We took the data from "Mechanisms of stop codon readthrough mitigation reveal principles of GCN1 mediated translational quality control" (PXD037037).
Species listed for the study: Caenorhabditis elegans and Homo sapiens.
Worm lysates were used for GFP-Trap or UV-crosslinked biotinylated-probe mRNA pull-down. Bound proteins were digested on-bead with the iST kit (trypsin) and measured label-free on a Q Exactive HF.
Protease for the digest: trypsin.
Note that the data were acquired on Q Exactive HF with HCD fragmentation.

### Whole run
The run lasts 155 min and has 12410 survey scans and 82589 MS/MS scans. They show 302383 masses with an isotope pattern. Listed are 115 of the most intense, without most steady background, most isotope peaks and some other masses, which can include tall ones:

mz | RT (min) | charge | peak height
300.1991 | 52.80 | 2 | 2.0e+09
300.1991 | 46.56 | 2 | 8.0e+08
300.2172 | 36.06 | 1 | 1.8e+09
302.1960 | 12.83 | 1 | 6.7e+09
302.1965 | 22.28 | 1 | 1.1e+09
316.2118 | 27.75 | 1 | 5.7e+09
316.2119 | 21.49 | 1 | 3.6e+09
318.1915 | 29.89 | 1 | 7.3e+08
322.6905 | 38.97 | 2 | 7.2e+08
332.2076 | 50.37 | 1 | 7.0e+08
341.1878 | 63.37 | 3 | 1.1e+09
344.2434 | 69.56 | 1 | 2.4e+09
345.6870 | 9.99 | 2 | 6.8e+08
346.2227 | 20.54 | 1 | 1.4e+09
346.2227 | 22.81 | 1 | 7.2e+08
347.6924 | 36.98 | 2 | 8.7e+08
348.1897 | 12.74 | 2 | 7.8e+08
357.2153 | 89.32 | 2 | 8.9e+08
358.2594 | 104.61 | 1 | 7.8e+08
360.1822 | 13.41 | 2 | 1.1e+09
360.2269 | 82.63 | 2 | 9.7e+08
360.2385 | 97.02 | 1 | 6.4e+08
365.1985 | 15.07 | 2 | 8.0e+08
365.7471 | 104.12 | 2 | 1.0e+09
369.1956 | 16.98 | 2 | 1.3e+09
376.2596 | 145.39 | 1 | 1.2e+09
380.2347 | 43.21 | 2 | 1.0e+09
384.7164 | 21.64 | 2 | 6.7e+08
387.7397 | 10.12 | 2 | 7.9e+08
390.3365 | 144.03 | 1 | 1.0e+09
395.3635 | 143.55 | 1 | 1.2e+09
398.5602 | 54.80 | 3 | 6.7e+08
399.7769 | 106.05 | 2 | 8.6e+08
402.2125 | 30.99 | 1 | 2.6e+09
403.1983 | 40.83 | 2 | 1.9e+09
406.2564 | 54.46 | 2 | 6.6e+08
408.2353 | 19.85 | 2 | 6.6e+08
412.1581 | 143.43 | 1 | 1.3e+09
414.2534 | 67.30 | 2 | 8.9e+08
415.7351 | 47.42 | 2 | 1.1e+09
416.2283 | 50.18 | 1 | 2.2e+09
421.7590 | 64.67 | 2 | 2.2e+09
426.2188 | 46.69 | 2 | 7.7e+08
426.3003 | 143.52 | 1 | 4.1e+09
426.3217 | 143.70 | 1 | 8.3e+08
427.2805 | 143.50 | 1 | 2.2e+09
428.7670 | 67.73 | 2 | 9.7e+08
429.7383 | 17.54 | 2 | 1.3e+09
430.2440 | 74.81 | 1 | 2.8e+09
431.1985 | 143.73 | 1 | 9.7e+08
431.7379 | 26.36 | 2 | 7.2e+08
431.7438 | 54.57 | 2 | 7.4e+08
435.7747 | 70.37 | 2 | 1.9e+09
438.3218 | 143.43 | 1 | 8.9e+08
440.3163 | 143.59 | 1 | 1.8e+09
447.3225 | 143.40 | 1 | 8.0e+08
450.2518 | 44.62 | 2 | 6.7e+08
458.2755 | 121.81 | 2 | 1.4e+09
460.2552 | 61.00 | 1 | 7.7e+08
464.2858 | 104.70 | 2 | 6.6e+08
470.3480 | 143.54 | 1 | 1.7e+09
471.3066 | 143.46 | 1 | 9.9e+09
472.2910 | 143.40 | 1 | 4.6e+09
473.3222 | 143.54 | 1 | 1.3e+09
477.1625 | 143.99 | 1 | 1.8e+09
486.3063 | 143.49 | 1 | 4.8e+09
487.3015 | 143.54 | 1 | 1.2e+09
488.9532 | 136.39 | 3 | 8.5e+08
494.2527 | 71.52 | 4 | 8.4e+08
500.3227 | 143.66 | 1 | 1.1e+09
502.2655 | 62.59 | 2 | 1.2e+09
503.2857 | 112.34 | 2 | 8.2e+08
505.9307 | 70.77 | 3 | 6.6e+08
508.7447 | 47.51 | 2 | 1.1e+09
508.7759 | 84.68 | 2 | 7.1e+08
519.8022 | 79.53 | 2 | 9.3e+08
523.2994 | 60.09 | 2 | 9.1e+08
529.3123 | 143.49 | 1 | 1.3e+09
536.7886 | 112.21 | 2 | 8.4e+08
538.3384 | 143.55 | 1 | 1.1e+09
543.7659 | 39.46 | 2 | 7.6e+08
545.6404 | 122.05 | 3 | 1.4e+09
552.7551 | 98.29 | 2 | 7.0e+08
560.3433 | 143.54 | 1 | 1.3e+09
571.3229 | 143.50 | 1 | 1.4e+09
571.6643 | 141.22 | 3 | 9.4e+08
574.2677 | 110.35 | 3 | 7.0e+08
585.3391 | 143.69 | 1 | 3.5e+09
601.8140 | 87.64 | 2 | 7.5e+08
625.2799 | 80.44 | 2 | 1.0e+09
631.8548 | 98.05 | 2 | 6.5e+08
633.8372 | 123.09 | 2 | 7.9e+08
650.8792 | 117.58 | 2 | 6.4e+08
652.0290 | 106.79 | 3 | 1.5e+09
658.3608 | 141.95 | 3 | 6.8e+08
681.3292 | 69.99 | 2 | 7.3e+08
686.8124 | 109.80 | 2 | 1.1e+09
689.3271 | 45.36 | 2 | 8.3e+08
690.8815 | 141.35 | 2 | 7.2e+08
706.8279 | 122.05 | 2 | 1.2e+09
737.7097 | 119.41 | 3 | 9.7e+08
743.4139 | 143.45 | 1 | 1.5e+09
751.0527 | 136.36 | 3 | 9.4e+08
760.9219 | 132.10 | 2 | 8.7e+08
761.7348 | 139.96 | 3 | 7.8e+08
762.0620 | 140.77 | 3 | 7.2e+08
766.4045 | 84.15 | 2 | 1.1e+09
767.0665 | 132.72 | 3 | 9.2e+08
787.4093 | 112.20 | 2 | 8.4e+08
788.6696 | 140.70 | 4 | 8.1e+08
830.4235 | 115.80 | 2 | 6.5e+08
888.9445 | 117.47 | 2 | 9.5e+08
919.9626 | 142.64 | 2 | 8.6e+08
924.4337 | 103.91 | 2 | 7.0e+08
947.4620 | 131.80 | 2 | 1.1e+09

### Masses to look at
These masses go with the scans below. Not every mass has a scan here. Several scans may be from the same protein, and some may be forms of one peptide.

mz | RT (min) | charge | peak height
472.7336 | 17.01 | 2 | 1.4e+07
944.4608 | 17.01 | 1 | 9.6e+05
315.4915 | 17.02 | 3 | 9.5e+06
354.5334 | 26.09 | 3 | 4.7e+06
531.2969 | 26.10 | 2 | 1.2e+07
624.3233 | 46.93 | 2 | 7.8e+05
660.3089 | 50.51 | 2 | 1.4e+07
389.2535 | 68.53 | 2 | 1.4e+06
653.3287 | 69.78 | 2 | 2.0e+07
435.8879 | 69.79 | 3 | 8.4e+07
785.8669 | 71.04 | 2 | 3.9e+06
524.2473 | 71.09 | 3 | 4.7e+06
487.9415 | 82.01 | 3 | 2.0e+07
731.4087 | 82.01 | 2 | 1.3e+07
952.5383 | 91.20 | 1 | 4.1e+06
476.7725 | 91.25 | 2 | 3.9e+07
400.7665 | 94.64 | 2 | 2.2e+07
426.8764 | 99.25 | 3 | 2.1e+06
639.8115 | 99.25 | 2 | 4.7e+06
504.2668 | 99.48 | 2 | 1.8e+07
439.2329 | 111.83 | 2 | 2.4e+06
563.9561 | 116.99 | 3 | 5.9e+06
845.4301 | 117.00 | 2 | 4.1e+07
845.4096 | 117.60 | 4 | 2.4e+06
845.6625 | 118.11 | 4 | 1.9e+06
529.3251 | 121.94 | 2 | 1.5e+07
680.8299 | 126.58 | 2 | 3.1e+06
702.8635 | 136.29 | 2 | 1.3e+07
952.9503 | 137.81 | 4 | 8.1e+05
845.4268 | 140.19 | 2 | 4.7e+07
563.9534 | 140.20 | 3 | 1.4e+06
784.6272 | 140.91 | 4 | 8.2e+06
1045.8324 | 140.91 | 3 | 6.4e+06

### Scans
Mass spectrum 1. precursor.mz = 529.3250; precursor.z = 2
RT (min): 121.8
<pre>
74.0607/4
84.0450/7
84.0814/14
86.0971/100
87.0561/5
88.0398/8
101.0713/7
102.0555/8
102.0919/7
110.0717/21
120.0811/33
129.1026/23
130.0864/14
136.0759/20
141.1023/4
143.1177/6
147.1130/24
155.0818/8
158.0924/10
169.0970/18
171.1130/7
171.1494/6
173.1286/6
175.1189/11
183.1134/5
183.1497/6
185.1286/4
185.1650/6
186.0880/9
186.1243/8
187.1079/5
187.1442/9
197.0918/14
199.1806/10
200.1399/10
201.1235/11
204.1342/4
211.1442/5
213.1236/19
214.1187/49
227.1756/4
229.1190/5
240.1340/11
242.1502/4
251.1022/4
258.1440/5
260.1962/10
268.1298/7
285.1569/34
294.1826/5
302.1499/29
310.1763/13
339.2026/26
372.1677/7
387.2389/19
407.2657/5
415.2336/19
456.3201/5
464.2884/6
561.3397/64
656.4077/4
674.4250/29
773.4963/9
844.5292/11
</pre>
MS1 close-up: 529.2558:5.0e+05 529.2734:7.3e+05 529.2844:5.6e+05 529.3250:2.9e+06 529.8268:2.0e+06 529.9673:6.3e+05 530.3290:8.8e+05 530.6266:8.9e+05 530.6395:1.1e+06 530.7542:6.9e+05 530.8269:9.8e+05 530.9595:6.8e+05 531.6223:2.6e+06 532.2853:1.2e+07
Proposed sequence: VNAVLPGFIK, very strong, 99%
What each peak is:
y1: 147.1130
y2: 260.1962
y3: 407.2657
y4: 464.2884
y5: 561.3397
y6: 674.4250
y7: 773.4963
y8: 844.5292
b2: 214.1187
b3: 285.1569
y1-H2O: 129.1026
y1-NH3: 130.0864
b2-NH3: 197.0918
b3-NH3: 268.1298
a2: 186.1243
internal AV-CO: 143.1177
internal PG: 155.0818
internal NA-CO: 158.0924
internal AV: 171.1130
internal LP-CO: 183.1497
internal NA: 186.0880
internal LP: 211.1442
internal PGF: 302.1499
internal LPGF: 415.2336
Imm-K-NH3: 84.0814
Imm-L/I: 86.0971
Imm-N: 87.0561
Imm-F: 120.0811

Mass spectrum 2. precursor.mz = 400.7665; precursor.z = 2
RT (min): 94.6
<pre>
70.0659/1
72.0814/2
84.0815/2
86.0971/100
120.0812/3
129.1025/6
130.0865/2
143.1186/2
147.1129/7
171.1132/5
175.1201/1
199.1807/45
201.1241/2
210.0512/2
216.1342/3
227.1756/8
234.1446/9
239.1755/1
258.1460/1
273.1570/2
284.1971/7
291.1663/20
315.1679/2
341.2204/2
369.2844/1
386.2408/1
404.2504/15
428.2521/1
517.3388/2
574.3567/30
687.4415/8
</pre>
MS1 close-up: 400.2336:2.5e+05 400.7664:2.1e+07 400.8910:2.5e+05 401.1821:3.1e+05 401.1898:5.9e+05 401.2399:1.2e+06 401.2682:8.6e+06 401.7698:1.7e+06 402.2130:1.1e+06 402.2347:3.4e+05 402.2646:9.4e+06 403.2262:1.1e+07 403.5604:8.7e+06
Proposed sequence: LIGLEKK, weak, 40% or ILGIEKK, weak, 40% or LLNLISK, very weak, 10%
What each peak is (best match):
y1: 147.1129
y3: 404.2504
y4: 517.3388
y5: 574.3567
y6: 687.4415
b2: 227.1756
b3: 284.1971
y1-H2O: 129.1025
y1-NH3: 130.0865
y3-H2O: 386.2408
a2: 199.1807
internal IG-CO: 143.1186
internal IG: 171.1132
internal EK: 258.1460
internal GLEK: 428.2521
Imm-K-NH3: 84.0815
Imm-L/I: 86.0971

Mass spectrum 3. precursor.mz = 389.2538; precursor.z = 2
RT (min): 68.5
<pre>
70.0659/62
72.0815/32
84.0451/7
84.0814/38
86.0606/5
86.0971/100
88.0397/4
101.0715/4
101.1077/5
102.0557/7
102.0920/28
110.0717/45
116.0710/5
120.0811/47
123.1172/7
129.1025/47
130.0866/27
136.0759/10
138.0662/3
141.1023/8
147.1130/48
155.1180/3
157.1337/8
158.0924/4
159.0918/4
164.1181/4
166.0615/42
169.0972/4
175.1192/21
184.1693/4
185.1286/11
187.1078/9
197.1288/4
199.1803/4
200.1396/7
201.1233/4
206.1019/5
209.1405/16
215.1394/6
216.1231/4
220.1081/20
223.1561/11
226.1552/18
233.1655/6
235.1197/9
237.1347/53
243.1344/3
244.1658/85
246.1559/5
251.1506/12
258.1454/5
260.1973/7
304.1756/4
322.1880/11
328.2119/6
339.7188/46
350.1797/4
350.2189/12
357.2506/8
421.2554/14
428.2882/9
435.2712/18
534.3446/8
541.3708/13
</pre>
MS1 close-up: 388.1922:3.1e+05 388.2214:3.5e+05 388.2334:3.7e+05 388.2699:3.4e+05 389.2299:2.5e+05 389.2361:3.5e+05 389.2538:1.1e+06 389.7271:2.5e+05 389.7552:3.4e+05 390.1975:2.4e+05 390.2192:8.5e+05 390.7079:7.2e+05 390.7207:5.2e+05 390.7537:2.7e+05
Proposed sequence: VHIALPK, very strong, 99%
What each peak is:
y1: 147.1130
y2: 244.1658
y3: 357.2506
y4: 428.2882
y5: 541.3708
y6 2+: 339.7188
b2: 237.1347
b3: 350.2189
b4: 421.2554
b5: 534.3446
y1-H2O: 129.1025
y1-NH3: 130.0866
y2-H2O: 226.1552
a2: 209.1405
internal IA-CO: 157.1337
internal IA: 185.1286
internal HI-CO: 223.1561
internal HI: 251.1506
internal HIA: 322.1880
internal HIAL: 435.2712
Imm-P: 70.0659
Imm-V: 72.0815
Imm-K-NH3: 84.0814
Imm-L/I: 86.0971
Imm-K: 101.1077
Imm-H: 110.0717

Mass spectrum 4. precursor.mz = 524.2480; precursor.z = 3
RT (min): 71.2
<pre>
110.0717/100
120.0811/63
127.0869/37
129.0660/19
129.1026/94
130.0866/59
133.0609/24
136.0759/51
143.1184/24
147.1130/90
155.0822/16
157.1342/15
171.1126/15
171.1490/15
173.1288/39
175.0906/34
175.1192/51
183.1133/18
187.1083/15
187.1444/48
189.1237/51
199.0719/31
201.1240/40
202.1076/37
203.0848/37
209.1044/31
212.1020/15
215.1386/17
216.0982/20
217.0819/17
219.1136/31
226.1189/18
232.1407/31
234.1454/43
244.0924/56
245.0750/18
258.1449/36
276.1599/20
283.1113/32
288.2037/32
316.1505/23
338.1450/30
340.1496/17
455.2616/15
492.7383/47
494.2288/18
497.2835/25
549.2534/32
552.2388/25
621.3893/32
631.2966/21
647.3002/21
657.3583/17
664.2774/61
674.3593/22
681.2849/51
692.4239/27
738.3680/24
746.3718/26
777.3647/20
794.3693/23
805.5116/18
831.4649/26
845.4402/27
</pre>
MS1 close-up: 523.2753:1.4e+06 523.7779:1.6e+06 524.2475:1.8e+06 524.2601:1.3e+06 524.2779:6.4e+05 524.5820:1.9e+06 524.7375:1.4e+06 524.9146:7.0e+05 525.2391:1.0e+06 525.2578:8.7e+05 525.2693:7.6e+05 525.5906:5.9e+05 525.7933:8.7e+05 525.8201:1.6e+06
Proposed sequence: AHEVDELLDGSEEK, very strong, 99%
What each peak is:
y1: 147.1130
y2: 276.1599
y5: 549.2534
y6: 664.2774
y7: 777.3647
b2: 209.1044
b3: 338.1450
b4 2+: 219.1136
b5: 552.2388
b6: 681.2849
b7: 794.3693
y1-H2O: 129.1026
y1-NH3: 130.0866
y2-H2O: 258.1449
Imm-H: 110.0717

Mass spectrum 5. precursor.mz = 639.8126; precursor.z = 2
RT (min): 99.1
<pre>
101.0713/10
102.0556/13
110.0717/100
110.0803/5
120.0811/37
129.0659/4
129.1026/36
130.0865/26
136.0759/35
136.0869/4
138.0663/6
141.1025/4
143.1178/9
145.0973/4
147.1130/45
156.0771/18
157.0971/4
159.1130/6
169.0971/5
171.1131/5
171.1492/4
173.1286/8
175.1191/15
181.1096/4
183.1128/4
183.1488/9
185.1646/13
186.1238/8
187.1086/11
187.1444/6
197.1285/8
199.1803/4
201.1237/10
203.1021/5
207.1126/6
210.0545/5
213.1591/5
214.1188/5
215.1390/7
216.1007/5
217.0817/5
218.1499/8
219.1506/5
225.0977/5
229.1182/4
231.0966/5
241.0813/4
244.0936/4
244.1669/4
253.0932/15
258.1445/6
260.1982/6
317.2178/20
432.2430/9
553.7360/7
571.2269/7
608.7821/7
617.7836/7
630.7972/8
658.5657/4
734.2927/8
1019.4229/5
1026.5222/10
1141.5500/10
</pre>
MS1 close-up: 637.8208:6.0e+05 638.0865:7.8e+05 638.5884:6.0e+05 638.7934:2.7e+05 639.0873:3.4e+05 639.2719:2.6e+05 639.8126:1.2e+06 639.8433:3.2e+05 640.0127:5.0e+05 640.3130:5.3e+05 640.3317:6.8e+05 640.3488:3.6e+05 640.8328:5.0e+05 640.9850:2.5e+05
Proposed sequence: HN[Deamidated]GFNYIDGLK, very strong, 99%
What each peak is:
y1: 147.1130
y2: 260.1982
y3: 317.2178
y4: 432.2430
y9: 1026.5222
y10: 1141.5500
b2: 253.0932
b5: 571.2269
b6: 734.2927
b9: 1019.4229
y1-H2O: 129.1026
y1-NH3: 130.0865
a2: 225.0977
precursor-H2O 2+: 630.7972
internal GL-CO: 143.1178
internal GL: 171.1131
internal ID-CO: 201.1237
internal ID: 229.1182
Imm-H: 110.0717
Imm-F: 120.0811
Imm-Y: 136.0759

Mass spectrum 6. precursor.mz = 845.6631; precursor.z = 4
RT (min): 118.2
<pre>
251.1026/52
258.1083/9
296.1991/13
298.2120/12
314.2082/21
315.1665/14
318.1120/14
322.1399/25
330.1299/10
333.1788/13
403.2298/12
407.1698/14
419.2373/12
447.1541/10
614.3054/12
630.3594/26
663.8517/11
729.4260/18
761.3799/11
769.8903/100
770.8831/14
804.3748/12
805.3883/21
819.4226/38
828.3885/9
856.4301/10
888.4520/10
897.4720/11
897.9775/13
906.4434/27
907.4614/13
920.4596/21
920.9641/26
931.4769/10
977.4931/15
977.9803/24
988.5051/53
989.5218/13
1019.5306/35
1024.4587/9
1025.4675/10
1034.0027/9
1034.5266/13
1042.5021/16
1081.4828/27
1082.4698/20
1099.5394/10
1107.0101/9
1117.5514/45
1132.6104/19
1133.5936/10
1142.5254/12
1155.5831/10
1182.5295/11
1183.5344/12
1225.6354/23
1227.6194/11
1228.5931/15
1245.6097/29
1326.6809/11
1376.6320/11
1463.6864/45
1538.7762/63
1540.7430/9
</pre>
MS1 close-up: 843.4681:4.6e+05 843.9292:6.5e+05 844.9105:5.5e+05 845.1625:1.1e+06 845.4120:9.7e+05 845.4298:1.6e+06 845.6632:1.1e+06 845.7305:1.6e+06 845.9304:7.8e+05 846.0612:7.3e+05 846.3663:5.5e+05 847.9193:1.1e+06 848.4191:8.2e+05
Proposed sequence: TFLIWVN[Deamidated]EEDHM[Oxidation]RIISMQEGSDVGAVLDR at M+2, strong, 85% or none of these, very weak, 15%
What each peak is:
y3: 403.2298
y6: 630.3594
y7: 729.4260
y9: 931.4769
y10: 988.5051
y11: 1117.5514
y12: 1245.6097
y14: 1463.6864
y11-H2O: 1099.5394
y12-NH3: 1228.5931
y12-H2O 2+: 614.3054
internal IIS-H2O: 296.1991
internal IIS: 314.2082

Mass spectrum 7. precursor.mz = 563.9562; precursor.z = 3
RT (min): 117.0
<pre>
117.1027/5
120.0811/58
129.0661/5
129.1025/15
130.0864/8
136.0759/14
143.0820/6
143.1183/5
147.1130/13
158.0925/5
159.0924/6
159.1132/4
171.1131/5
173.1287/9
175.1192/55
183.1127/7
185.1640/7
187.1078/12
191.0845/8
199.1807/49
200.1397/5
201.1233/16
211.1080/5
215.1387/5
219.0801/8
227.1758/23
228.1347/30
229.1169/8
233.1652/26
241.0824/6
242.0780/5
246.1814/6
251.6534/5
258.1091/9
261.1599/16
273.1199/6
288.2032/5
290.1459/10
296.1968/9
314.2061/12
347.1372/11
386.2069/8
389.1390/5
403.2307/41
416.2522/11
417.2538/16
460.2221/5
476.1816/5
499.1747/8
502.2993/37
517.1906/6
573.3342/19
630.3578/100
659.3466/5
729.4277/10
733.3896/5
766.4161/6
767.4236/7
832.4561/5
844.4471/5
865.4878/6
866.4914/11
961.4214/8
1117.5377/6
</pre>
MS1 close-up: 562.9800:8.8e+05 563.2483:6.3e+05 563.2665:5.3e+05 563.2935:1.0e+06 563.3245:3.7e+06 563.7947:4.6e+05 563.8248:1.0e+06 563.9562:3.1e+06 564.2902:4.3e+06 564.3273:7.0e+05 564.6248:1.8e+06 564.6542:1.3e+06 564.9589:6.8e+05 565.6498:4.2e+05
Proposed sequence: IISMQEGSDVGAVLDR, very strong, 99%
What each peak is:
y1: 175.1192
y2: 290.1459
y3: 403.2307
y4: 502.2993
y4 2+: 251.6534
y5: 573.3342
y6: 630.3578
y7: 729.4277
y8: 844.4471
b2: 227.1758
b3: 314.2061
y1-NH3: 158.0925
y2-NH3: 273.1199
y3-NH3: 386.2069
b3-H2O: 296.1968
a2: 199.1807
internal GA: 129.0661
internal AV-CO: 143.1183
internal AV: 171.1131
internal IS-CO: 173.1287
internal IS-H2O: 183.1127
internal SM-CO: 191.0845
internal IS: 201.1233
internal SM: 219.0801
internal VGA: 228.1347
internal LD: 229.1169
internal QE: 258.1091
internal SMQ: 347.1372
internal ISMQ: 460.2221
internal SMQE: 476.1816

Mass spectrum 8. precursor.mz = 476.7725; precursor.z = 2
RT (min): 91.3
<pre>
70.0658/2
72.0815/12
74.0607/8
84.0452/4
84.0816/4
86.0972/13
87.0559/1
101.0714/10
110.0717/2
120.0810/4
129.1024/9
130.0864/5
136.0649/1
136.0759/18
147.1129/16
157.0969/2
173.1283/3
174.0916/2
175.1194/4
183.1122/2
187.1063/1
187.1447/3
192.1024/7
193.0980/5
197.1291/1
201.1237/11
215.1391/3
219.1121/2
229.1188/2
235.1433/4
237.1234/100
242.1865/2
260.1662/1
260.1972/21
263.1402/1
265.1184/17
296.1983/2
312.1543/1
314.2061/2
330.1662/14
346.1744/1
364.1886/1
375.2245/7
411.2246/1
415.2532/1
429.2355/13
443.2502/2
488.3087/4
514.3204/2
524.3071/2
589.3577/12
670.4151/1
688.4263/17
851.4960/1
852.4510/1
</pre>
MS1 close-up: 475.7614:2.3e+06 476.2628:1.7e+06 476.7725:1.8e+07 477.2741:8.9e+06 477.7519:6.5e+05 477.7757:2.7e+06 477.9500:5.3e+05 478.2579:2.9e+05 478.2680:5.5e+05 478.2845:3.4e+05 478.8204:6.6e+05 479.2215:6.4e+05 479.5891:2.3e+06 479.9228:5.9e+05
Proposed sequence: TYVTLDIK, very strong, 99%
What each peak is:
y1: 147.1129
y2: 260.1972
y3: 375.2245
y4: 488.3087
y5: 589.3577
y6: 688.4263
y7: 851.4960
b2: 265.1184
b3: 364.1886
y1-H2O: 129.1024
y1-NH3: 130.0864
y2-H2O: 242.1865
y6-H2O: 670.4151
b3-H2O: 346.1744
a1: 74.0607
a2: 237.1234
internal VT-CO: 173.1283
internal VT-H2O: 183.1122
internal TL-CO: 187.1447
internal TL-H2O: 197.1291
internal VT: 201.1237
internal TL: 215.1391
internal LD: 229.1188
internal YV-CO: 235.1433
internal YV: 263.1402
internal VTL-H2O: 296.1983
internal TLD-H2O: 312.1543
internal VTL: 314.2061
internal TLD: 330.1662
internal VTLD: 429.2355
internal TLDI: 443.2502
Imm-V: 72.0815
Imm-K-NH3: 84.0816
Imm-L/I: 86.0972
Imm-Y: 136.0759

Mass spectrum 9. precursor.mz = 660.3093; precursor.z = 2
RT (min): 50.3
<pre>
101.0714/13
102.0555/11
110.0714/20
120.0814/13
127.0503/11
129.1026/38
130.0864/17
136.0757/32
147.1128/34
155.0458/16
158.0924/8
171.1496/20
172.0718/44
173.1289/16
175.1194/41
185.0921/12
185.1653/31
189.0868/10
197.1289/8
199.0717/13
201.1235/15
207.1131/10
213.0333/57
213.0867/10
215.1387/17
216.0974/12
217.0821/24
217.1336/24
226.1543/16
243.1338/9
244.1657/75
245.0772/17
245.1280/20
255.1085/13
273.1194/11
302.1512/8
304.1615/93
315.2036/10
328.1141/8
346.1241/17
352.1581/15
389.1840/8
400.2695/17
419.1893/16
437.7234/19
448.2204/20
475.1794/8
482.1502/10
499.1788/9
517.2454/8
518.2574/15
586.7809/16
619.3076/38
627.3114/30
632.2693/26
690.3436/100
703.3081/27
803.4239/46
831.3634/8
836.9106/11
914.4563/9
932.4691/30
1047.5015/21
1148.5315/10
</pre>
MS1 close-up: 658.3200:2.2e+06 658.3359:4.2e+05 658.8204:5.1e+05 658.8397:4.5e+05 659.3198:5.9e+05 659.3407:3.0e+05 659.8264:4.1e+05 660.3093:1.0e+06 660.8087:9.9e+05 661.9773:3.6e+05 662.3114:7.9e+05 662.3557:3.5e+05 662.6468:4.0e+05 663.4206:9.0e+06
Proposed sequence: GNTDEIATVDER, very strong, 99%
What each peak is:
y1: 175.1194
y2: 304.1615
y3: 419.1893
y4: 518.2574
y5: 619.3076
y6: 690.3436
y7: 803.4239
y8: 932.4691
y9: 1047.5015
b2: 172.0718
b3: 273.1194
y1-NH3: 158.0924
y8-H2O: 914.4563
b2-NH3: 155.0458
b3-H2O: 255.1085
b5-H2O: 499.1788
a3: 245.1280
internal TDE-H2O: 328.1141
internal TDE: 346.1241
Imm-E: 102.0555

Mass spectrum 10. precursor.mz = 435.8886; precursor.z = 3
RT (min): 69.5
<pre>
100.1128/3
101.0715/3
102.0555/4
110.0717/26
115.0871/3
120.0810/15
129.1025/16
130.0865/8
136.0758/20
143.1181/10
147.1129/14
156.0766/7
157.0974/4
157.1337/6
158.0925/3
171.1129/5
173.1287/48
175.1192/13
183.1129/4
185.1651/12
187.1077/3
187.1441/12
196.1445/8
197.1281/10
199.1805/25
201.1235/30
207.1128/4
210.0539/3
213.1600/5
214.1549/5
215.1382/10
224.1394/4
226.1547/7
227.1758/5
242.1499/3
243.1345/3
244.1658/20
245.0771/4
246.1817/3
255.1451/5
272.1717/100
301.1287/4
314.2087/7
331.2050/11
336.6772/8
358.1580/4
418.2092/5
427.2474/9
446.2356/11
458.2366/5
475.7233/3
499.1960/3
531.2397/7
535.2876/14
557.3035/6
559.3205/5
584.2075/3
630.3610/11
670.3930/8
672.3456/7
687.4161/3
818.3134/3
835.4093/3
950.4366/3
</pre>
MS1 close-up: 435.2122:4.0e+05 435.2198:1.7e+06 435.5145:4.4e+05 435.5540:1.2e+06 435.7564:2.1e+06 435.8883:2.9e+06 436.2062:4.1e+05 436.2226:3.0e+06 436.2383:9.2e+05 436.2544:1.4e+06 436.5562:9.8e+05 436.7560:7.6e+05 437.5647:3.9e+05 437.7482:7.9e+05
Proposed sequence: IIEDYHGFSPK, very strong, 99%
What each peak is:
y1: 147.1129
y2: 244.1658
y5: 535.2876
y6: 672.3456
y6 2+: 336.6772
y7: 835.4093
y7 2+: 418.2092
y8: 950.4366
y8 2+: 475.7233
b2: 227.1758
y1-H2O: 129.1025
y1-NH3: 130.0865
y2-H2O: 226.1547
y3-H2O 2+: 157.0974
y9-H2O 2+: 531.2397
a2: 199.1805
Imm-E: 102.0555
Imm-H: 110.0717
Imm-F: 120.0810
Imm-Y: 136.0758

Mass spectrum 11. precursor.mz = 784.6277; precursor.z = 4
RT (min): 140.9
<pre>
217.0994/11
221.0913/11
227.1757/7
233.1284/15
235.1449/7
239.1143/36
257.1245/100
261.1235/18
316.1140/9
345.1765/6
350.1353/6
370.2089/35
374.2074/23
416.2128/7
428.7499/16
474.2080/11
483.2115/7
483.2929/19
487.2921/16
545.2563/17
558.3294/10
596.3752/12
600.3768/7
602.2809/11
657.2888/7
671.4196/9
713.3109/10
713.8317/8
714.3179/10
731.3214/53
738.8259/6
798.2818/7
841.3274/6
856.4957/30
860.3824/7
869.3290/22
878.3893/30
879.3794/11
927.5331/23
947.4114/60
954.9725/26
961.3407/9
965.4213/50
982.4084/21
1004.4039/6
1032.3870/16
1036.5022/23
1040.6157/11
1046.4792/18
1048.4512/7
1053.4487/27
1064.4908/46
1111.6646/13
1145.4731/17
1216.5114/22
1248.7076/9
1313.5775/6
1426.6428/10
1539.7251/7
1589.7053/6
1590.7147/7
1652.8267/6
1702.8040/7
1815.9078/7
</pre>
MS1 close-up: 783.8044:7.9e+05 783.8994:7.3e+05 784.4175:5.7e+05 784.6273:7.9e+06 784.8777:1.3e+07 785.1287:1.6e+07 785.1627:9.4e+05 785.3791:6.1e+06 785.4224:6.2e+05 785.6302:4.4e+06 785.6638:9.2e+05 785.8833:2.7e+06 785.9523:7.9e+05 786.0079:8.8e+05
Proposed sequence: KTDAEGEFSVYGEEDETHAIAPYLLITH, very strong, 99%
What each peak is:
y2: 257.1245
y3: 370.2089
y4: 483.2929
y5: 596.3752
y7: 856.4957
y7 2+: 428.7499
y8: 927.5331
y9: 1040.6157
y11: 1248.7076
y17 2+: 954.9725
y18 2+: 1036.5022
b3: 345.1765
b4: 416.2128
b5: 545.2563
b6: 602.2809
b7: 731.3214
b8: 878.3893
b9: 965.4213
b9 2+: 483.2115
b10: 1064.4908
y2-H2O: 239.1143
b7-H2O: 713.3109
b8-H2O: 860.3824
b9-H2O: 947.4114
b9-H2O 2+: 474.2080
b10-H2O: 1046.4792
b18-NH3 2+: 1004.4039
internal YG: 221.0913
internal LL: 227.1757
internal PY-CO: 233.1284
internal PY: 261.1235
internal DAE: 316.1140
internal YGE: 350.1353
internal PYL: 374.2074
internal PYLL: 487.2921
internal PYLLI: 600.3768

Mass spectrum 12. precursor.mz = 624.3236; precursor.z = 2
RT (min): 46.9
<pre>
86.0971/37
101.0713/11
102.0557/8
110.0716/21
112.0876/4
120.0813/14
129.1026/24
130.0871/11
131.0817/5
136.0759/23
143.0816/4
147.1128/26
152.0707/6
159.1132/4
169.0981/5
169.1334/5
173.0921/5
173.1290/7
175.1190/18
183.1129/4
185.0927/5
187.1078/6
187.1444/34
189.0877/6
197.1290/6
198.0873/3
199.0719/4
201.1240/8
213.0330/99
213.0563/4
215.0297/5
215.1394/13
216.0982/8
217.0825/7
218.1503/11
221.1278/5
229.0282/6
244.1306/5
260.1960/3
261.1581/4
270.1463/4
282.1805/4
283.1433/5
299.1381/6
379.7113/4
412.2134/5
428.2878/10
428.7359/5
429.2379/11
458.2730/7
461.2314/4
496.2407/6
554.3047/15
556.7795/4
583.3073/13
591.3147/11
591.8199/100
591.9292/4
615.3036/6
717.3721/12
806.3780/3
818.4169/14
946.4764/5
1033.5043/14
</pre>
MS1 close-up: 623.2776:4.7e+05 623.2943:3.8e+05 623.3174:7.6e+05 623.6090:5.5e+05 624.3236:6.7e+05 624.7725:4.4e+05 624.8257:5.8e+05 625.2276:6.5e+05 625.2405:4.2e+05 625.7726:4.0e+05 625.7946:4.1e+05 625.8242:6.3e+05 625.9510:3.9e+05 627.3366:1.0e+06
Proposed sequence: TLSQTYGPRPQ, strong, 95%
What each peak is:
y2: 244.1306
y5: 554.3047
y6: 717.3721
y7: 818.4169
y8: 946.4764
y9: 1033.5043
b2: 215.1394
b2-H2O: 197.1290
a2: 187.1444
Imm-L/I: 86.0971
Imm-Q: 101.0713
Imm-R-NH3: 112.0876
Imm-Y: 136.0759

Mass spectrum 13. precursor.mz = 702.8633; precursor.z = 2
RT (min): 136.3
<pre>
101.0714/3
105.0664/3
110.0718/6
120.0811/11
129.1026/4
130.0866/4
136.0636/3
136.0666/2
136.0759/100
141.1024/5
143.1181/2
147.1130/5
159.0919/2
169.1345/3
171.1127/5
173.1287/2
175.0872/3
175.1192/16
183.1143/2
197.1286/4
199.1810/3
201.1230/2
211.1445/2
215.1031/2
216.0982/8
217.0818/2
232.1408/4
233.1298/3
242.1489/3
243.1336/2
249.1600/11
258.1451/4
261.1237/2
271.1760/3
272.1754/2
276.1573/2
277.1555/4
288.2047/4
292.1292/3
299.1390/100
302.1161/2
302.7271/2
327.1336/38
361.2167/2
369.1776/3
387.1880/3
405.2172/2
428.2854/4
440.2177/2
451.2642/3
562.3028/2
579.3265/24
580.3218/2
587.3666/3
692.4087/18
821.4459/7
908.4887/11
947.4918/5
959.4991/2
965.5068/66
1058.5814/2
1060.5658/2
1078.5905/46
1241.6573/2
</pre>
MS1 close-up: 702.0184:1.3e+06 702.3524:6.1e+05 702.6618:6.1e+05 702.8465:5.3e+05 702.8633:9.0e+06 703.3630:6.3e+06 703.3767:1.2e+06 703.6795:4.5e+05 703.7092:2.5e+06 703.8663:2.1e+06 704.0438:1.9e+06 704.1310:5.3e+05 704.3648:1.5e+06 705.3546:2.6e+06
Proposed sequence: YYIGSEIGAYLR, very strong, 99%
What each peak is:
y1: 175.1192
y2: 288.2047
y3: 451.2642
y5: 579.3265
y6: 692.4087
y7: 821.4459
y8: 908.4887
y9: 965.5068
y10: 1078.5905
y11: 1241.6573
b2: 327.1336
b3: 440.2177
y2-NH3: 271.1760
y5-NH3: 562.3028
y9-H2O: 947.4918
y10-H2O: 1060.5658
a2: 299.1390
internal IG-CO: 143.1181
internal IG: 171.1127
internal SE: 217.0818
internal IGA: 242.1489
internal EI: 243.1336
internal YI-CO: 249.1600
internal IGS: 258.1451
internal YI: 277.1555
internal GAY: 292.1292
internal IGSE: 387.1880
Imm-Y: 136.0759

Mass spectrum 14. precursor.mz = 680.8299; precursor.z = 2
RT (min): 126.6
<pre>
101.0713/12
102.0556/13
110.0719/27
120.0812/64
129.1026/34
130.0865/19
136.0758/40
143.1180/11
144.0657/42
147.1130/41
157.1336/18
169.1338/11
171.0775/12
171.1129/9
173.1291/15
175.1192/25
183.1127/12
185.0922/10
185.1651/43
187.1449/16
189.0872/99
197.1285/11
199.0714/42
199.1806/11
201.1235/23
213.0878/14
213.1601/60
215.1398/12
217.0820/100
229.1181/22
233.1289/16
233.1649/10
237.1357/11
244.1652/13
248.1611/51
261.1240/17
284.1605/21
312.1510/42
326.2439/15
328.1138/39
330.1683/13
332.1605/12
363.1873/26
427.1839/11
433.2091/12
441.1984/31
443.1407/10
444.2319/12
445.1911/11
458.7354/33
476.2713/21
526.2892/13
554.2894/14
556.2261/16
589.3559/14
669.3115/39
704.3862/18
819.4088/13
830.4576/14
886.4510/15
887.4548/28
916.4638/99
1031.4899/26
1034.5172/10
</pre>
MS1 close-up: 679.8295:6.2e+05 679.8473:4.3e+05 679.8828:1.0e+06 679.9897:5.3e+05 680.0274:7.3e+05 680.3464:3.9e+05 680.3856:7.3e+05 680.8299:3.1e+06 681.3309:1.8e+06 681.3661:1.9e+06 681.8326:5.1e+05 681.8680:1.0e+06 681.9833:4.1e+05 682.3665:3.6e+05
Proposed sequence: DTLDPDDLLDTK, very strong, 99%
What each peak is:
y1: 147.1130
y2: 248.1611
y3: 363.1873
y4: 476.2713
y5: 589.3559
y6: 704.3862
y7: 819.4088
y8: 916.4638
y8 2+: 458.7354
y9: 1031.4899
b2: 217.0820
b3: 330.1683
b4: 445.1911
y1-H2O: 129.1026
y1-NH3: 130.0865
b2-H2O: 199.0714
b4-H2O: 427.1839
a2: 189.0872
internal DP-CO: 185.0922
internal TL-CO: 187.1449
internal TL-H2O: 197.1285
internal LD-CO: 201.1235
internal DP: 213.0878
internal TL: 215.1398
internal LD: 229.1181
internal DPD: 328.1138
internal LDPD: 441.1984
internal DPDD: 443.1407
internal PDDLLD: 669.3115

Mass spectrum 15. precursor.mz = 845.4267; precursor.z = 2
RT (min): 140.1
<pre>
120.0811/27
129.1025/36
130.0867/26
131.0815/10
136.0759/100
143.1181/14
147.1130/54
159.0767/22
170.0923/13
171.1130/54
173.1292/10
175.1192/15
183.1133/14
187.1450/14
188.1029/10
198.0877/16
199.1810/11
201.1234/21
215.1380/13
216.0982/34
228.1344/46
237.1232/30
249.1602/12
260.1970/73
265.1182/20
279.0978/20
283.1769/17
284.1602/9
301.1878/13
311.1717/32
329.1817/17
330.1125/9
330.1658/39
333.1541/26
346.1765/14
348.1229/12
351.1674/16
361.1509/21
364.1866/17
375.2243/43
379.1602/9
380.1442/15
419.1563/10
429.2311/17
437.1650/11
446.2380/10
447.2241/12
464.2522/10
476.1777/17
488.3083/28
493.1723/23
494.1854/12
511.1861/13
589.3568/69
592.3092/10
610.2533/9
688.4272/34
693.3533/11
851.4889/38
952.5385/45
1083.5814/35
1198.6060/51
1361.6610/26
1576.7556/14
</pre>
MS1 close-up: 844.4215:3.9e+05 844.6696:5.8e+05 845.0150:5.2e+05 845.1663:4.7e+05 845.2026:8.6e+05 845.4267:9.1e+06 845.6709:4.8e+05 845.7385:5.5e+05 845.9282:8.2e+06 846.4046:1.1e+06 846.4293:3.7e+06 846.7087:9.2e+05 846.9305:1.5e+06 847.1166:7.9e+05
Compared with scan 8, the neutral mass is about 737.31 Da heavier. The peaks in common include that scan's y1, y2, y3, y4, y5, y6 and y7.
Proposed sequence: IGGTYDMTYVTLDIK, very strong, 99%
What each peak is:
y1: 147.1130
y2: 260.1970
y3: 375.2243
y4: 488.3083
y5: 589.3568
y6: 688.4272
y7: 851.4889
y8: 952.5385
y9: 1083.5814
y10: 1198.6060
y11: 1361.6610
y14: 1576.7556
b2: 171.1130
b3: 228.1344
b4: 329.1817
y1-H2O: 129.1025
y1-NH3: 130.0867
b4-H2O: 311.1717
a2: 143.1181
a4: 301.1878
internal GT-CO: 131.0815
internal GT: 159.0767
internal VT-CO: 173.1292
internal VT-H2O: 183.1133
internal TL-CO: 187.1450
internal GGT-H2O: 198.0877
internal VT: 201.1234
internal TL: 215.1380
internal GGT: 216.0982
internal TY-CO: 237.1232
internal TY: 265.1182
internal YD: 279.0978
internal DMT-H2O: 330.1125
internal TLD: 330.1658
internal TYV-H2O: 346.1765
internal DMT: 348.1229
internal TYV: 364.1866
internal GGTY: 379.1602
internal TYD: 380.1442
internal GTYD: 437.1650
internal TYDM: 511.1861
Imm-Y: 136.0759

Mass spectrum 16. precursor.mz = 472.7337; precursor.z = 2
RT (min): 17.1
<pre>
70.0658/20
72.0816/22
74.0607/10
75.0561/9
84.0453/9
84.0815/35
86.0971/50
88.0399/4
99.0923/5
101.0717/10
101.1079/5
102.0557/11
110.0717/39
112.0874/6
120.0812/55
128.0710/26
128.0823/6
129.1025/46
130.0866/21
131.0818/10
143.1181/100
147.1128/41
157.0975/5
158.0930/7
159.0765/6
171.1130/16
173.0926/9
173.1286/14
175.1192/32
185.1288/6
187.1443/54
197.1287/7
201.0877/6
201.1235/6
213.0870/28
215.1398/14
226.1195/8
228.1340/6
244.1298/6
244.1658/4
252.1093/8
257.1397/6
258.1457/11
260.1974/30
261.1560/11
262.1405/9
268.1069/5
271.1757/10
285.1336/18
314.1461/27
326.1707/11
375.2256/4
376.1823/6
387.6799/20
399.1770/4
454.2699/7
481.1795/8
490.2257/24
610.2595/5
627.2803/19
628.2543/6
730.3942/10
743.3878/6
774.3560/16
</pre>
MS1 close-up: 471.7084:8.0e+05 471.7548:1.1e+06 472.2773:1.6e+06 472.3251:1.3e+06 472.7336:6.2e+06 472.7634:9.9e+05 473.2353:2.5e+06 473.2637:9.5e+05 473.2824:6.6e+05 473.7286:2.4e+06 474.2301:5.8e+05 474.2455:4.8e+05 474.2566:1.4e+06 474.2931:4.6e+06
Proposed sequence: GIFHNNDK, very strong, 99%
What each peak is:
y1: 147.1128
y2: 262.1405
y3: 376.1823
y4: 490.2257
y5: 627.2803
y5 2+: 314.1461
y6: 774.3560
y6 2+: 387.6799
b2: 171.1130
y1-H2O: 129.1025
y1-NH3: 130.0866
y2-H2O: 244.1298
y5-NH3: 610.2595
a2: 143.1181
internal HN: 252.1093
internal FH-CO: 257.1397
internal FH: 285.1336
internal FHN: 399.1770
internal HNND: 481.1795
Imm-K-NH3: 84.0815
Imm-L/I: 86.0971
Imm-D: 88.0399
Imm-K: 101.1079
Imm-H: 110.0717
Imm-F: 120.0812

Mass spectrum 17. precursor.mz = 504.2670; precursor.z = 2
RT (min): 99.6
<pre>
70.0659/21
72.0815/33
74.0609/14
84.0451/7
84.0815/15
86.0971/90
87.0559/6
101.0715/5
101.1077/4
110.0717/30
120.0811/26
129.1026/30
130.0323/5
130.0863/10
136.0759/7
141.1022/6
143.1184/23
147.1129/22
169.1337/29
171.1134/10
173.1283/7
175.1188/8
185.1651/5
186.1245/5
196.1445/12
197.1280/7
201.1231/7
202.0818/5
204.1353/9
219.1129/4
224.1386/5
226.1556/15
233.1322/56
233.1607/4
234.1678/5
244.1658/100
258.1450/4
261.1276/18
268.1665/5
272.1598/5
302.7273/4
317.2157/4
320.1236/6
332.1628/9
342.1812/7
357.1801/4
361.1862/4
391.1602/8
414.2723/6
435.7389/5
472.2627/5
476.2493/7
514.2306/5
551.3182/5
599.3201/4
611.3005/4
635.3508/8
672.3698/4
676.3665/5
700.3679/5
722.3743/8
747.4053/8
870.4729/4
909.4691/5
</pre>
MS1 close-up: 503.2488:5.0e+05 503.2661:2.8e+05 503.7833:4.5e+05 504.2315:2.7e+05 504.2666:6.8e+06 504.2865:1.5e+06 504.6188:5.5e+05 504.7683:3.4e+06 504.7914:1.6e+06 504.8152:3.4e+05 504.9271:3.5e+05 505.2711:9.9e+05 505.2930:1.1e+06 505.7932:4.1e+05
Proposed sequence: M[Oxidation]LAFDGIPK, very strong, 99%
What each peak is:
y1: 147.1129
y2: 244.1658
y4: 414.2723
y6: 676.3665
y7: 747.4053
b2: 261.1276
b3: 332.1628
y1-H2O: 129.1026
y1-NH3: 130.0863
y2-H2O: 226.1556
b2-CH4SO: 197.1280
b3-CH4SO: 268.1665
b7-CH4SO: 700.3679
a2: 233.1322
precursor-CH4SO 2+: 472.2627
internal GI-CO: 143.1184
internal GI: 171.1134
internal AF: 219.1129
internal FDG: 320.1236
internal AFDG: 391.1602
Imm-P: 70.0659
Imm-K-NH3: 84.0815
Imm-L/I: 86.0971
Imm-K: 101.1077
Imm-F: 120.0811

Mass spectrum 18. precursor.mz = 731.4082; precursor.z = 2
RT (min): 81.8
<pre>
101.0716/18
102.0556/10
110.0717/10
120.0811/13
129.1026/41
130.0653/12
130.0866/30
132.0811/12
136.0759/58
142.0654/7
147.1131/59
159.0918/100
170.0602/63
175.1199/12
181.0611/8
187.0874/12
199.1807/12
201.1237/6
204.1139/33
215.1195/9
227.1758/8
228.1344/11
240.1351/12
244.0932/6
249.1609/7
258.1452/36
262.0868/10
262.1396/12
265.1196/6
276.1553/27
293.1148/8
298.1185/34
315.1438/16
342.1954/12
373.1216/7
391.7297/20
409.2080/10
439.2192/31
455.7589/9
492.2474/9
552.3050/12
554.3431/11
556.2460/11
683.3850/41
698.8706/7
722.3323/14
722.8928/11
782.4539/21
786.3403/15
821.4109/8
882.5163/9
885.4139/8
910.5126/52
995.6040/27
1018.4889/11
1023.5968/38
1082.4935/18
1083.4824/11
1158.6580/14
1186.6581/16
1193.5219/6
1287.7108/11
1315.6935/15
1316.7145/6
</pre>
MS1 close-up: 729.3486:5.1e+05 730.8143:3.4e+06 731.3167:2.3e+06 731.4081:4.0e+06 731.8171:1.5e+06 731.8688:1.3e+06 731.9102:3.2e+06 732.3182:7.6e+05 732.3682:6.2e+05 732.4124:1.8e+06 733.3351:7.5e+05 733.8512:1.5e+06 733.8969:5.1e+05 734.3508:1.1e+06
Proposed sequence: RLANVEVQLYEK, very strong, 99%
What each peak is:
y1: 147.1131
y2: 276.1553
y3: 439.2192
y4: 552.3050
b5: 554.3431
b6: 683.3850
b6 2+: 342.1954
b7: 782.4539
b7 2+: 391.7297
b8: 910.5126
b8 2+: 455.7589
b9: 1023.5968
b10: 1186.6581
b11: 1315.6935
y1-H2O: 129.1026
y1-NH3: 130.0866
y2-H2O: 258.1452
a8: 882.5163
a9: 995.6040
a10: 1158.6580
a11: 1287.7108
precursor-NH3 2+: 722.8928
internal VQ: 228.1344
internal YE-CO: 265.1196
internal YE: 293.1148
Imm-Q: 101.0716
Imm-E: 102.0556
Imm-Y: 136.0759

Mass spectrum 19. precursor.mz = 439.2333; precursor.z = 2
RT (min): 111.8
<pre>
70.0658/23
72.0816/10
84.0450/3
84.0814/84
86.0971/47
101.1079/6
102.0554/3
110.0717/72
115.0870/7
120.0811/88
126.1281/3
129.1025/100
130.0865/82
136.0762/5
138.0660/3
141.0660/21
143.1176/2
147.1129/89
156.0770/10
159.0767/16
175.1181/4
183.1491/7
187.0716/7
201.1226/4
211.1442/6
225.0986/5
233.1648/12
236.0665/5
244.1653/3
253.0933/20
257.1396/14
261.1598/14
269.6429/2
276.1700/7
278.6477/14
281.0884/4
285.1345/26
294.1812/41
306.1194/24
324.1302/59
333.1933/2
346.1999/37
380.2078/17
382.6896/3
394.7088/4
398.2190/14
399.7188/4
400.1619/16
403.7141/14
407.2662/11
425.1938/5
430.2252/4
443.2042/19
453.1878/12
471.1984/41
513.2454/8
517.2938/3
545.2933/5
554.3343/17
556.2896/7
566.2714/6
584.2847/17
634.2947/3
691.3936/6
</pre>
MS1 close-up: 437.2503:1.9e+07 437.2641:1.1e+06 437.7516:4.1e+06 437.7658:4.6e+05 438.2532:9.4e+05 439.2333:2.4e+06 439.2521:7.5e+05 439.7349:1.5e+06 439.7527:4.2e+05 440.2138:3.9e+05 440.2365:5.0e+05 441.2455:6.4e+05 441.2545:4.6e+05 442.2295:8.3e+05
Proposed sequence: ADHFLFK, very strong, 99%
What each peak is:
y1: 147.1129
y2: 294.1812
y3: 407.2662
y4: 554.3343
y5: 691.3936
y5 2+: 346.1999
y6 2+: 403.7141
b2: 187.0716
b3: 324.1302
b4: 471.1984
b5: 584.2847
y1-H2O: 129.1025
y1-NH3: 130.0865
y2-H2O: 276.1700
y6-H2O 2+: 394.7088
b3-H2O: 306.1194
b4-H2O: 453.1878
b5-H2O: 566.2714
a2: 159.0767
a4: 443.2042
a5: 556.2896
precursor-H2O 2+: 430.2252
internal DH-CO: 225.0986
internal FL-CO: 233.1648
internal DH: 253.0933
internal HF-CO: 257.1396
internal FL: 261.1598
internal HF: 285.1345
internal HFL: 398.2190
internal DHF: 400.1619
internal DHFL: 513.2454
Imm-K-NH3: 84.0814
Imm-L/I: 86.0971
Imm-K: 101.1079
Imm-H: 110.0717
Imm-F: 120.0811

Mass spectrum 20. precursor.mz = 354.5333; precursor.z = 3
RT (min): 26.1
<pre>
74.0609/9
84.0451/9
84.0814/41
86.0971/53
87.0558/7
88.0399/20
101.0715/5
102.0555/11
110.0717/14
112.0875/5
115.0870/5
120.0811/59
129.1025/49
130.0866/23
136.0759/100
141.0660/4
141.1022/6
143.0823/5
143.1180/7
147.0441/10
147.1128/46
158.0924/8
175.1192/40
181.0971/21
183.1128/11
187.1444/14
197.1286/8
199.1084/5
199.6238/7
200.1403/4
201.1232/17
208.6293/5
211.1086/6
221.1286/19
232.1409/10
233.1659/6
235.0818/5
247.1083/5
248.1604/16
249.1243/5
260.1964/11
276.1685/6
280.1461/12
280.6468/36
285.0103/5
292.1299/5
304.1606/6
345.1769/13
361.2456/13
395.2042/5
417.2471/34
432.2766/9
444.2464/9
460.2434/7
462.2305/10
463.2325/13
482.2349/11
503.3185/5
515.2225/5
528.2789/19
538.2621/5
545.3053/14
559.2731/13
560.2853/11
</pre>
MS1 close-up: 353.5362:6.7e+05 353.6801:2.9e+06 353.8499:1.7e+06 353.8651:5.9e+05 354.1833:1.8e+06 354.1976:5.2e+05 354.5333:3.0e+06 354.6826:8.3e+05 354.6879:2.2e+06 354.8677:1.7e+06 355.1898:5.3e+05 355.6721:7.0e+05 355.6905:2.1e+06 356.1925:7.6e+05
Proposed sequence: KSEVDAATIK, very strong, 99%
What each peak is:
y1: 147.1128
y1 2+: 74.0609
y2: 260.1964
y3: 361.2456
y4: 432.2766
y5: 503.3185
b3: 345.1769
b4: 444.2464
b5: 559.2731
y1-H2O: 129.1025
y1-NH3: 130.0866
b2-NH3: 199.1084
Imm-E-H2O: 84.0451
Imm-K-NH3: 84.0814
Imm-L/I: 86.0971
Imm-D: 88.0399
Imm-E: 102.0555

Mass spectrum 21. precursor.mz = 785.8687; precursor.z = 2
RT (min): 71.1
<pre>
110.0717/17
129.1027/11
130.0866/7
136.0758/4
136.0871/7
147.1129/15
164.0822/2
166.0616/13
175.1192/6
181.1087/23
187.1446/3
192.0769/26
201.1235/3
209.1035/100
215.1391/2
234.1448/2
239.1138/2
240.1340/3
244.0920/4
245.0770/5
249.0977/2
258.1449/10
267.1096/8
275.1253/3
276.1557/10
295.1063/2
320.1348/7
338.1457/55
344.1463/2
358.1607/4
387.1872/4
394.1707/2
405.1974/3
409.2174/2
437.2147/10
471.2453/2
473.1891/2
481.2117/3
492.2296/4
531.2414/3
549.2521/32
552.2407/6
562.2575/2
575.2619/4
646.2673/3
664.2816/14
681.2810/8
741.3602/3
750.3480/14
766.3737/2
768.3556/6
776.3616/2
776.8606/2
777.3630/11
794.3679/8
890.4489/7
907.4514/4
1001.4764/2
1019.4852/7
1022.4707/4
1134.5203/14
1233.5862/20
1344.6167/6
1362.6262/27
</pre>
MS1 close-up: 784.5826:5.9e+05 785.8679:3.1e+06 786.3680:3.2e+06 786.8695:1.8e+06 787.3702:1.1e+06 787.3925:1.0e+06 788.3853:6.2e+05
Same neutral mass as scan 4, at another charge and at about the same time. Recurring here: that scan's b5, b6, b7, y1, y2, y5, y6 and y7.
Proposed sequence: AHEVDELLDGSEEK, very strong, 99%
What each peak is:
y1: 147.1129
y2: 276.1557
y3: 405.1974
y4: 492.2296
y5: 549.2521
y6: 664.2816
y7: 777.3630
y8: 890.4489
y9: 1019.4852
y10: 1134.5203
y11: 1233.5862
y12: 1362.6262
y13 2+: 750.3480
b2: 209.1035
b3: 338.1457
b4: 437.2147
b5: 552.2407
b6: 681.2810
b7: 794.3679
b8: 907.4514
b9: 1022.4707
y1-H2O: 129.1027
y1-NH3: 130.0866
y2-H2O: 258.1449
y3-H2O: 387.1872
y5-H2O: 531.2414
y6-H2O: 646.2673
y9-H2O: 1001.4764
y12-H2O: 1344.6167
b3-H2O: 320.1348
b7-H2O: 776.3616
a2: 181.1087
a4: 409.2174
a7: 766.3737
precursor-H2O 2+: 776.8606
internal HE-CO: 239.1138
internal DE: 245.0770
internal HE-H2O: 249.0977
internal HE: 267.1096
internal EVD: 344.1463
internal DEL: 358.1607
internal DELL: 471.2453
internal EVDE: 473.1891
Imm-H: 110.0717

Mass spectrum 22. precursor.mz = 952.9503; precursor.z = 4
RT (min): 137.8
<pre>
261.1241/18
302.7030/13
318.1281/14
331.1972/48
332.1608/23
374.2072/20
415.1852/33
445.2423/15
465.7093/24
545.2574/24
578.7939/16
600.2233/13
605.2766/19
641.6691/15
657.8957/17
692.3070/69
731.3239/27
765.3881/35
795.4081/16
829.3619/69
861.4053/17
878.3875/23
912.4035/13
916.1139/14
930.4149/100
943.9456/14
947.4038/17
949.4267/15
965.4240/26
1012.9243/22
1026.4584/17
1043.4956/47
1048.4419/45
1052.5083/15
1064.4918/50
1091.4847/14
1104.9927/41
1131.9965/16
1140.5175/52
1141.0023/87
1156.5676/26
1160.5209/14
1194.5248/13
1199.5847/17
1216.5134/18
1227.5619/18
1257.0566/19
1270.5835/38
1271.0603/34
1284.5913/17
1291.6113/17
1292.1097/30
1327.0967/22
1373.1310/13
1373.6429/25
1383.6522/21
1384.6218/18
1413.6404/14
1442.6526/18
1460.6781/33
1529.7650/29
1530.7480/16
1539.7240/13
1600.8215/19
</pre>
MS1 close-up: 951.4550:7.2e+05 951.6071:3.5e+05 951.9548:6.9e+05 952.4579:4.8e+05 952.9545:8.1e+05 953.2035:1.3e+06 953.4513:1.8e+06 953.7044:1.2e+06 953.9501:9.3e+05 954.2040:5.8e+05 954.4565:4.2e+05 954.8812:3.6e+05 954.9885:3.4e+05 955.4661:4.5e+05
Relative to scan 11, the neutral mass is about 673.29 Da heavier. The peaks in common include that scan's b5, b7, b8, b9 and b10. Shifted by that mass, divided by the ion's charge: scan 11's y2 to 930.4149 (y8 here), y3 to 1043.4956 (y9 here), y4 to 1156.5676 (y10 here), y7 to 1529.7650 (y13 here), y7 2+ to 765.3881 (y13 2+ here).
Proposed sequence: KTDAEGEFSVYGEEDETHAIAPYLLITHSC[Carbamidomethyl]NPSK, very strong, 99%
What each peak is:
y3: 331.1972
y4: 445.2423
y5: 605.2766
y6: 692.3070
y7: 829.3619
y7 2+: 415.1852
y8: 930.4149
y8 2+: 465.7093
y9: 1043.4956
y10: 1156.5676
y10 2+: 578.7939
y13: 1529.7650
y13 2+: 765.3881
y14: 1600.8215
y23 2+: 1291.6113
y23 3+: 861.4053
y24 2+: 1373.1310
y27 2+: 1539.7240
b5: 545.2574
b7: 731.3239
b8: 878.3875
b9: 965.4240
b10: 1064.4918
b11: 1227.5619
b12: 1284.5913
b13: 1413.6404
b18 2+: 1012.9243
b19 2+: 1048.4419
b20 2+: 1104.9927
b21 2+: 1140.5175
b23 2+: 1270.5835
b24 2+: 1327.0967
b25 2+: 1383.6522
y8-H2O: 912.4035
y9-NH3: 1026.4584
y27-H2O 2+: 1530.7480
b9-H2O: 947.4038
b21-NH3 2+: 1131.9965
internal PY: 261.1241
internal APY: 332.1608
internal PYL: 374.2072
y23 2+ 13C: 1292.1097
y24 2+ 13C: 1373.6429

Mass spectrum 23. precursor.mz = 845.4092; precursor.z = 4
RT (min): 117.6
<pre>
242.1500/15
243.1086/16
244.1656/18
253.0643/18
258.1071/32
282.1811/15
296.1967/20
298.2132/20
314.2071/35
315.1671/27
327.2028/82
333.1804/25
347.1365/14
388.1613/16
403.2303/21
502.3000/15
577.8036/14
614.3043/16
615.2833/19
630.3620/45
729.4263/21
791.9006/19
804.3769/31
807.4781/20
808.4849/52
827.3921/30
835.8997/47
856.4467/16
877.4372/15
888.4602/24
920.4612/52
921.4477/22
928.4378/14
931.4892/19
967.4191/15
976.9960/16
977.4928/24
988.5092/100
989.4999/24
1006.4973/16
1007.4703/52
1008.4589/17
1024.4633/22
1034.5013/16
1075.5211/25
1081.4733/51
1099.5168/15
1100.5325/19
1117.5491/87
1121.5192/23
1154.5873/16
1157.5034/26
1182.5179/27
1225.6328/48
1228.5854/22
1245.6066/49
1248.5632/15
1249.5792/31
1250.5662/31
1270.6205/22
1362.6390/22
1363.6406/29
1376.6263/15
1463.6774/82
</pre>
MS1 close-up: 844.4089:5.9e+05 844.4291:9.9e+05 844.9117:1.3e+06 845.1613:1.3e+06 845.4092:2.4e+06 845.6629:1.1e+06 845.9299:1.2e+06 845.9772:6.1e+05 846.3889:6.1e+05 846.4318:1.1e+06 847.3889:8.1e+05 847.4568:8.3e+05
Proposed sequence: TFLIWVN[Deamidated]EEDHM[Oxidation]RIISMQEGSDVGAVLDR at M+1, moderate, 80% or TFLIWVNEEDHM[Oxidation]RIISMQEGSDVGAVLDR at M+2, very weak, 5% or none of these, very weak, 15%
What each peak is (best match):
y3: 403.2303
y4: 502.3000
y6: 630.3620
y7: 729.4263
y9: 931.4892
y10: 988.5092
y11: 1117.5491
y12: 1245.6066
y14: 1463.6774
b10: 1248.5632
y11-NH3: 1100.5325
y12-NH3: 1228.5854
y12-H2O 2+: 614.3043
internal IIS-H2O: 296.1967
internal IIS: 314.2071
internal VGAV: 327.2028
internal SMQ: 347.1365

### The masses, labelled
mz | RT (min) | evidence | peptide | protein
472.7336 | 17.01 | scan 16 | GIFHNNDK | arginine kinase (O45011)
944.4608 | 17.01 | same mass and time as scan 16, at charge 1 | GIFHNNDK | arginine kinase (O45011)
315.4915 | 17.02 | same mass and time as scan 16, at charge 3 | GIFHNNDK | arginine kinase (O45011)
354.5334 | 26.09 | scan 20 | KSEVDAATIK | arginine kinase (O45011)
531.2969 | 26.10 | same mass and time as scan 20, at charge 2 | KSEVDAATIK | arginine kinase (O45011)
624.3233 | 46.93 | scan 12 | TLSQTYGPRPQ | snfc-5
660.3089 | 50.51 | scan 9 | GNTDEIATVDER | nuo-4
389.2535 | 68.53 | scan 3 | VHIALPK | arginine kinase (O45011)
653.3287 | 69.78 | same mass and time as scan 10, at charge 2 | IIEDYHGFSPK | arginine kinase (O45011)
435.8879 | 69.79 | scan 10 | IIEDYHGFSPK | arginine kinase (O45011)
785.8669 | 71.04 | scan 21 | AHEVDELLDGSEEK | snfc-5
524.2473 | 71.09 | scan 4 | AHEVDELLDGSEEK | snfc-5
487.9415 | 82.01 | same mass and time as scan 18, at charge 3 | RLANVEVQLYEK | ttr-16
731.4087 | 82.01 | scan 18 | RLANVEVQLYEK | ttr-16
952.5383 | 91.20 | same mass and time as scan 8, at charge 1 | TYVTLDIK | ttr-16
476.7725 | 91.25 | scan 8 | TYVTLDIK | ttr-16
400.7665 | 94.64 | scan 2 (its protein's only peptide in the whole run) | LIGLEKK (I or L uncertain) | protein-disulfide reductase (O45373) (rests on one peptide)
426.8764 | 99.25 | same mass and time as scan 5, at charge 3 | HN[Deamidated]GFNYIDGLK | nuo-4
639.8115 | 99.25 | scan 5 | HN[Deamidated]GFNYIDGLK | nuo-4
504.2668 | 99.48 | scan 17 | M[Oxidation]LAFDGIPK | nuo-4
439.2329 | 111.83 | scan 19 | ADHFLFK | arginine kinase (O45011)
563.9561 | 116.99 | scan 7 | IISMQEGSDVGAVLDR | arginine kinase (O45011)
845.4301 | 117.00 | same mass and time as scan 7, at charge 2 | IISMQEGSDVGAVLDR | arginine kinase (O45011)
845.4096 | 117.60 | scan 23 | TFLIWVN[Deamidated]EEDHM[Oxidation]RIISMQEGSDVGAVLDR at M+1 (uncertain) | arginine kinase (O45011)
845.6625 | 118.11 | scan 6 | TFLIWVN[Deamidated]EEDHM[Oxidation]RIISMQEGSDVGAVLDR at M+2 | arginine kinase (O45011)
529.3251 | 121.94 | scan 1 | VNAVLPGFIK | dhs-25
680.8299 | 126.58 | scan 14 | DTLDPDDLLDTK | ttr-16
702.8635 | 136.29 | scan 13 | YYIGSEIGAYLR | snfc-5
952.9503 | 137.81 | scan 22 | KTDAEGEFSVYGEEDETHAIAPYLLITHSC[Carbamidomethyl]NPSK | ttr-16
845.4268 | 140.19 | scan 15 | IGGTYDMTYVTLDIK | ttr-16
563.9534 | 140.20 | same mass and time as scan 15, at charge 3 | IGGTYDMTYVTLDIK | ttr-16
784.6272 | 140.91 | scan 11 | KTDAEGEFSVYGEEDETHAIAPYLLITH | ttr-16
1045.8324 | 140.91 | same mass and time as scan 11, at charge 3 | KTDAEGEFSVYGEEDETHAIAPYLLITH | ttr-16

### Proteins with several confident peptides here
- Scans 3, 6, 7, 10, 16, 19, 20 and 23: 7 peptides of arginine kinase (CELE_W10C8.5, O45011). These scans cover residues 38-47, 126-136, 226-232, 252-288 and 326-332 of its 399 residues.
- Scans 4, 12, 13 and 21: 3 peptides of SWI/SNF Subunit INI1 DNA binding domain-containing protein (snfc-5, Q21831). These scans cover residues 7-17, 28-39 and 84-97 of its 381 residues.
- Scans 5, 9 and 17: 3 peptides of NADH dehydrogenase [ubiquinone] 1 alpha subcomplex subunit 10, mitochondrial (nuo-4, Q21233). These scans cover residues 51-61, 241-252 and 335-343 of its 436 residues.
- Scans 8, 11, 14, 15, 18 and 22: 6 peptides of Transthyretin-like protein 16 (ttr-16, P55955). These scans cover residues 36-93 and 109-123 of its 132 residues.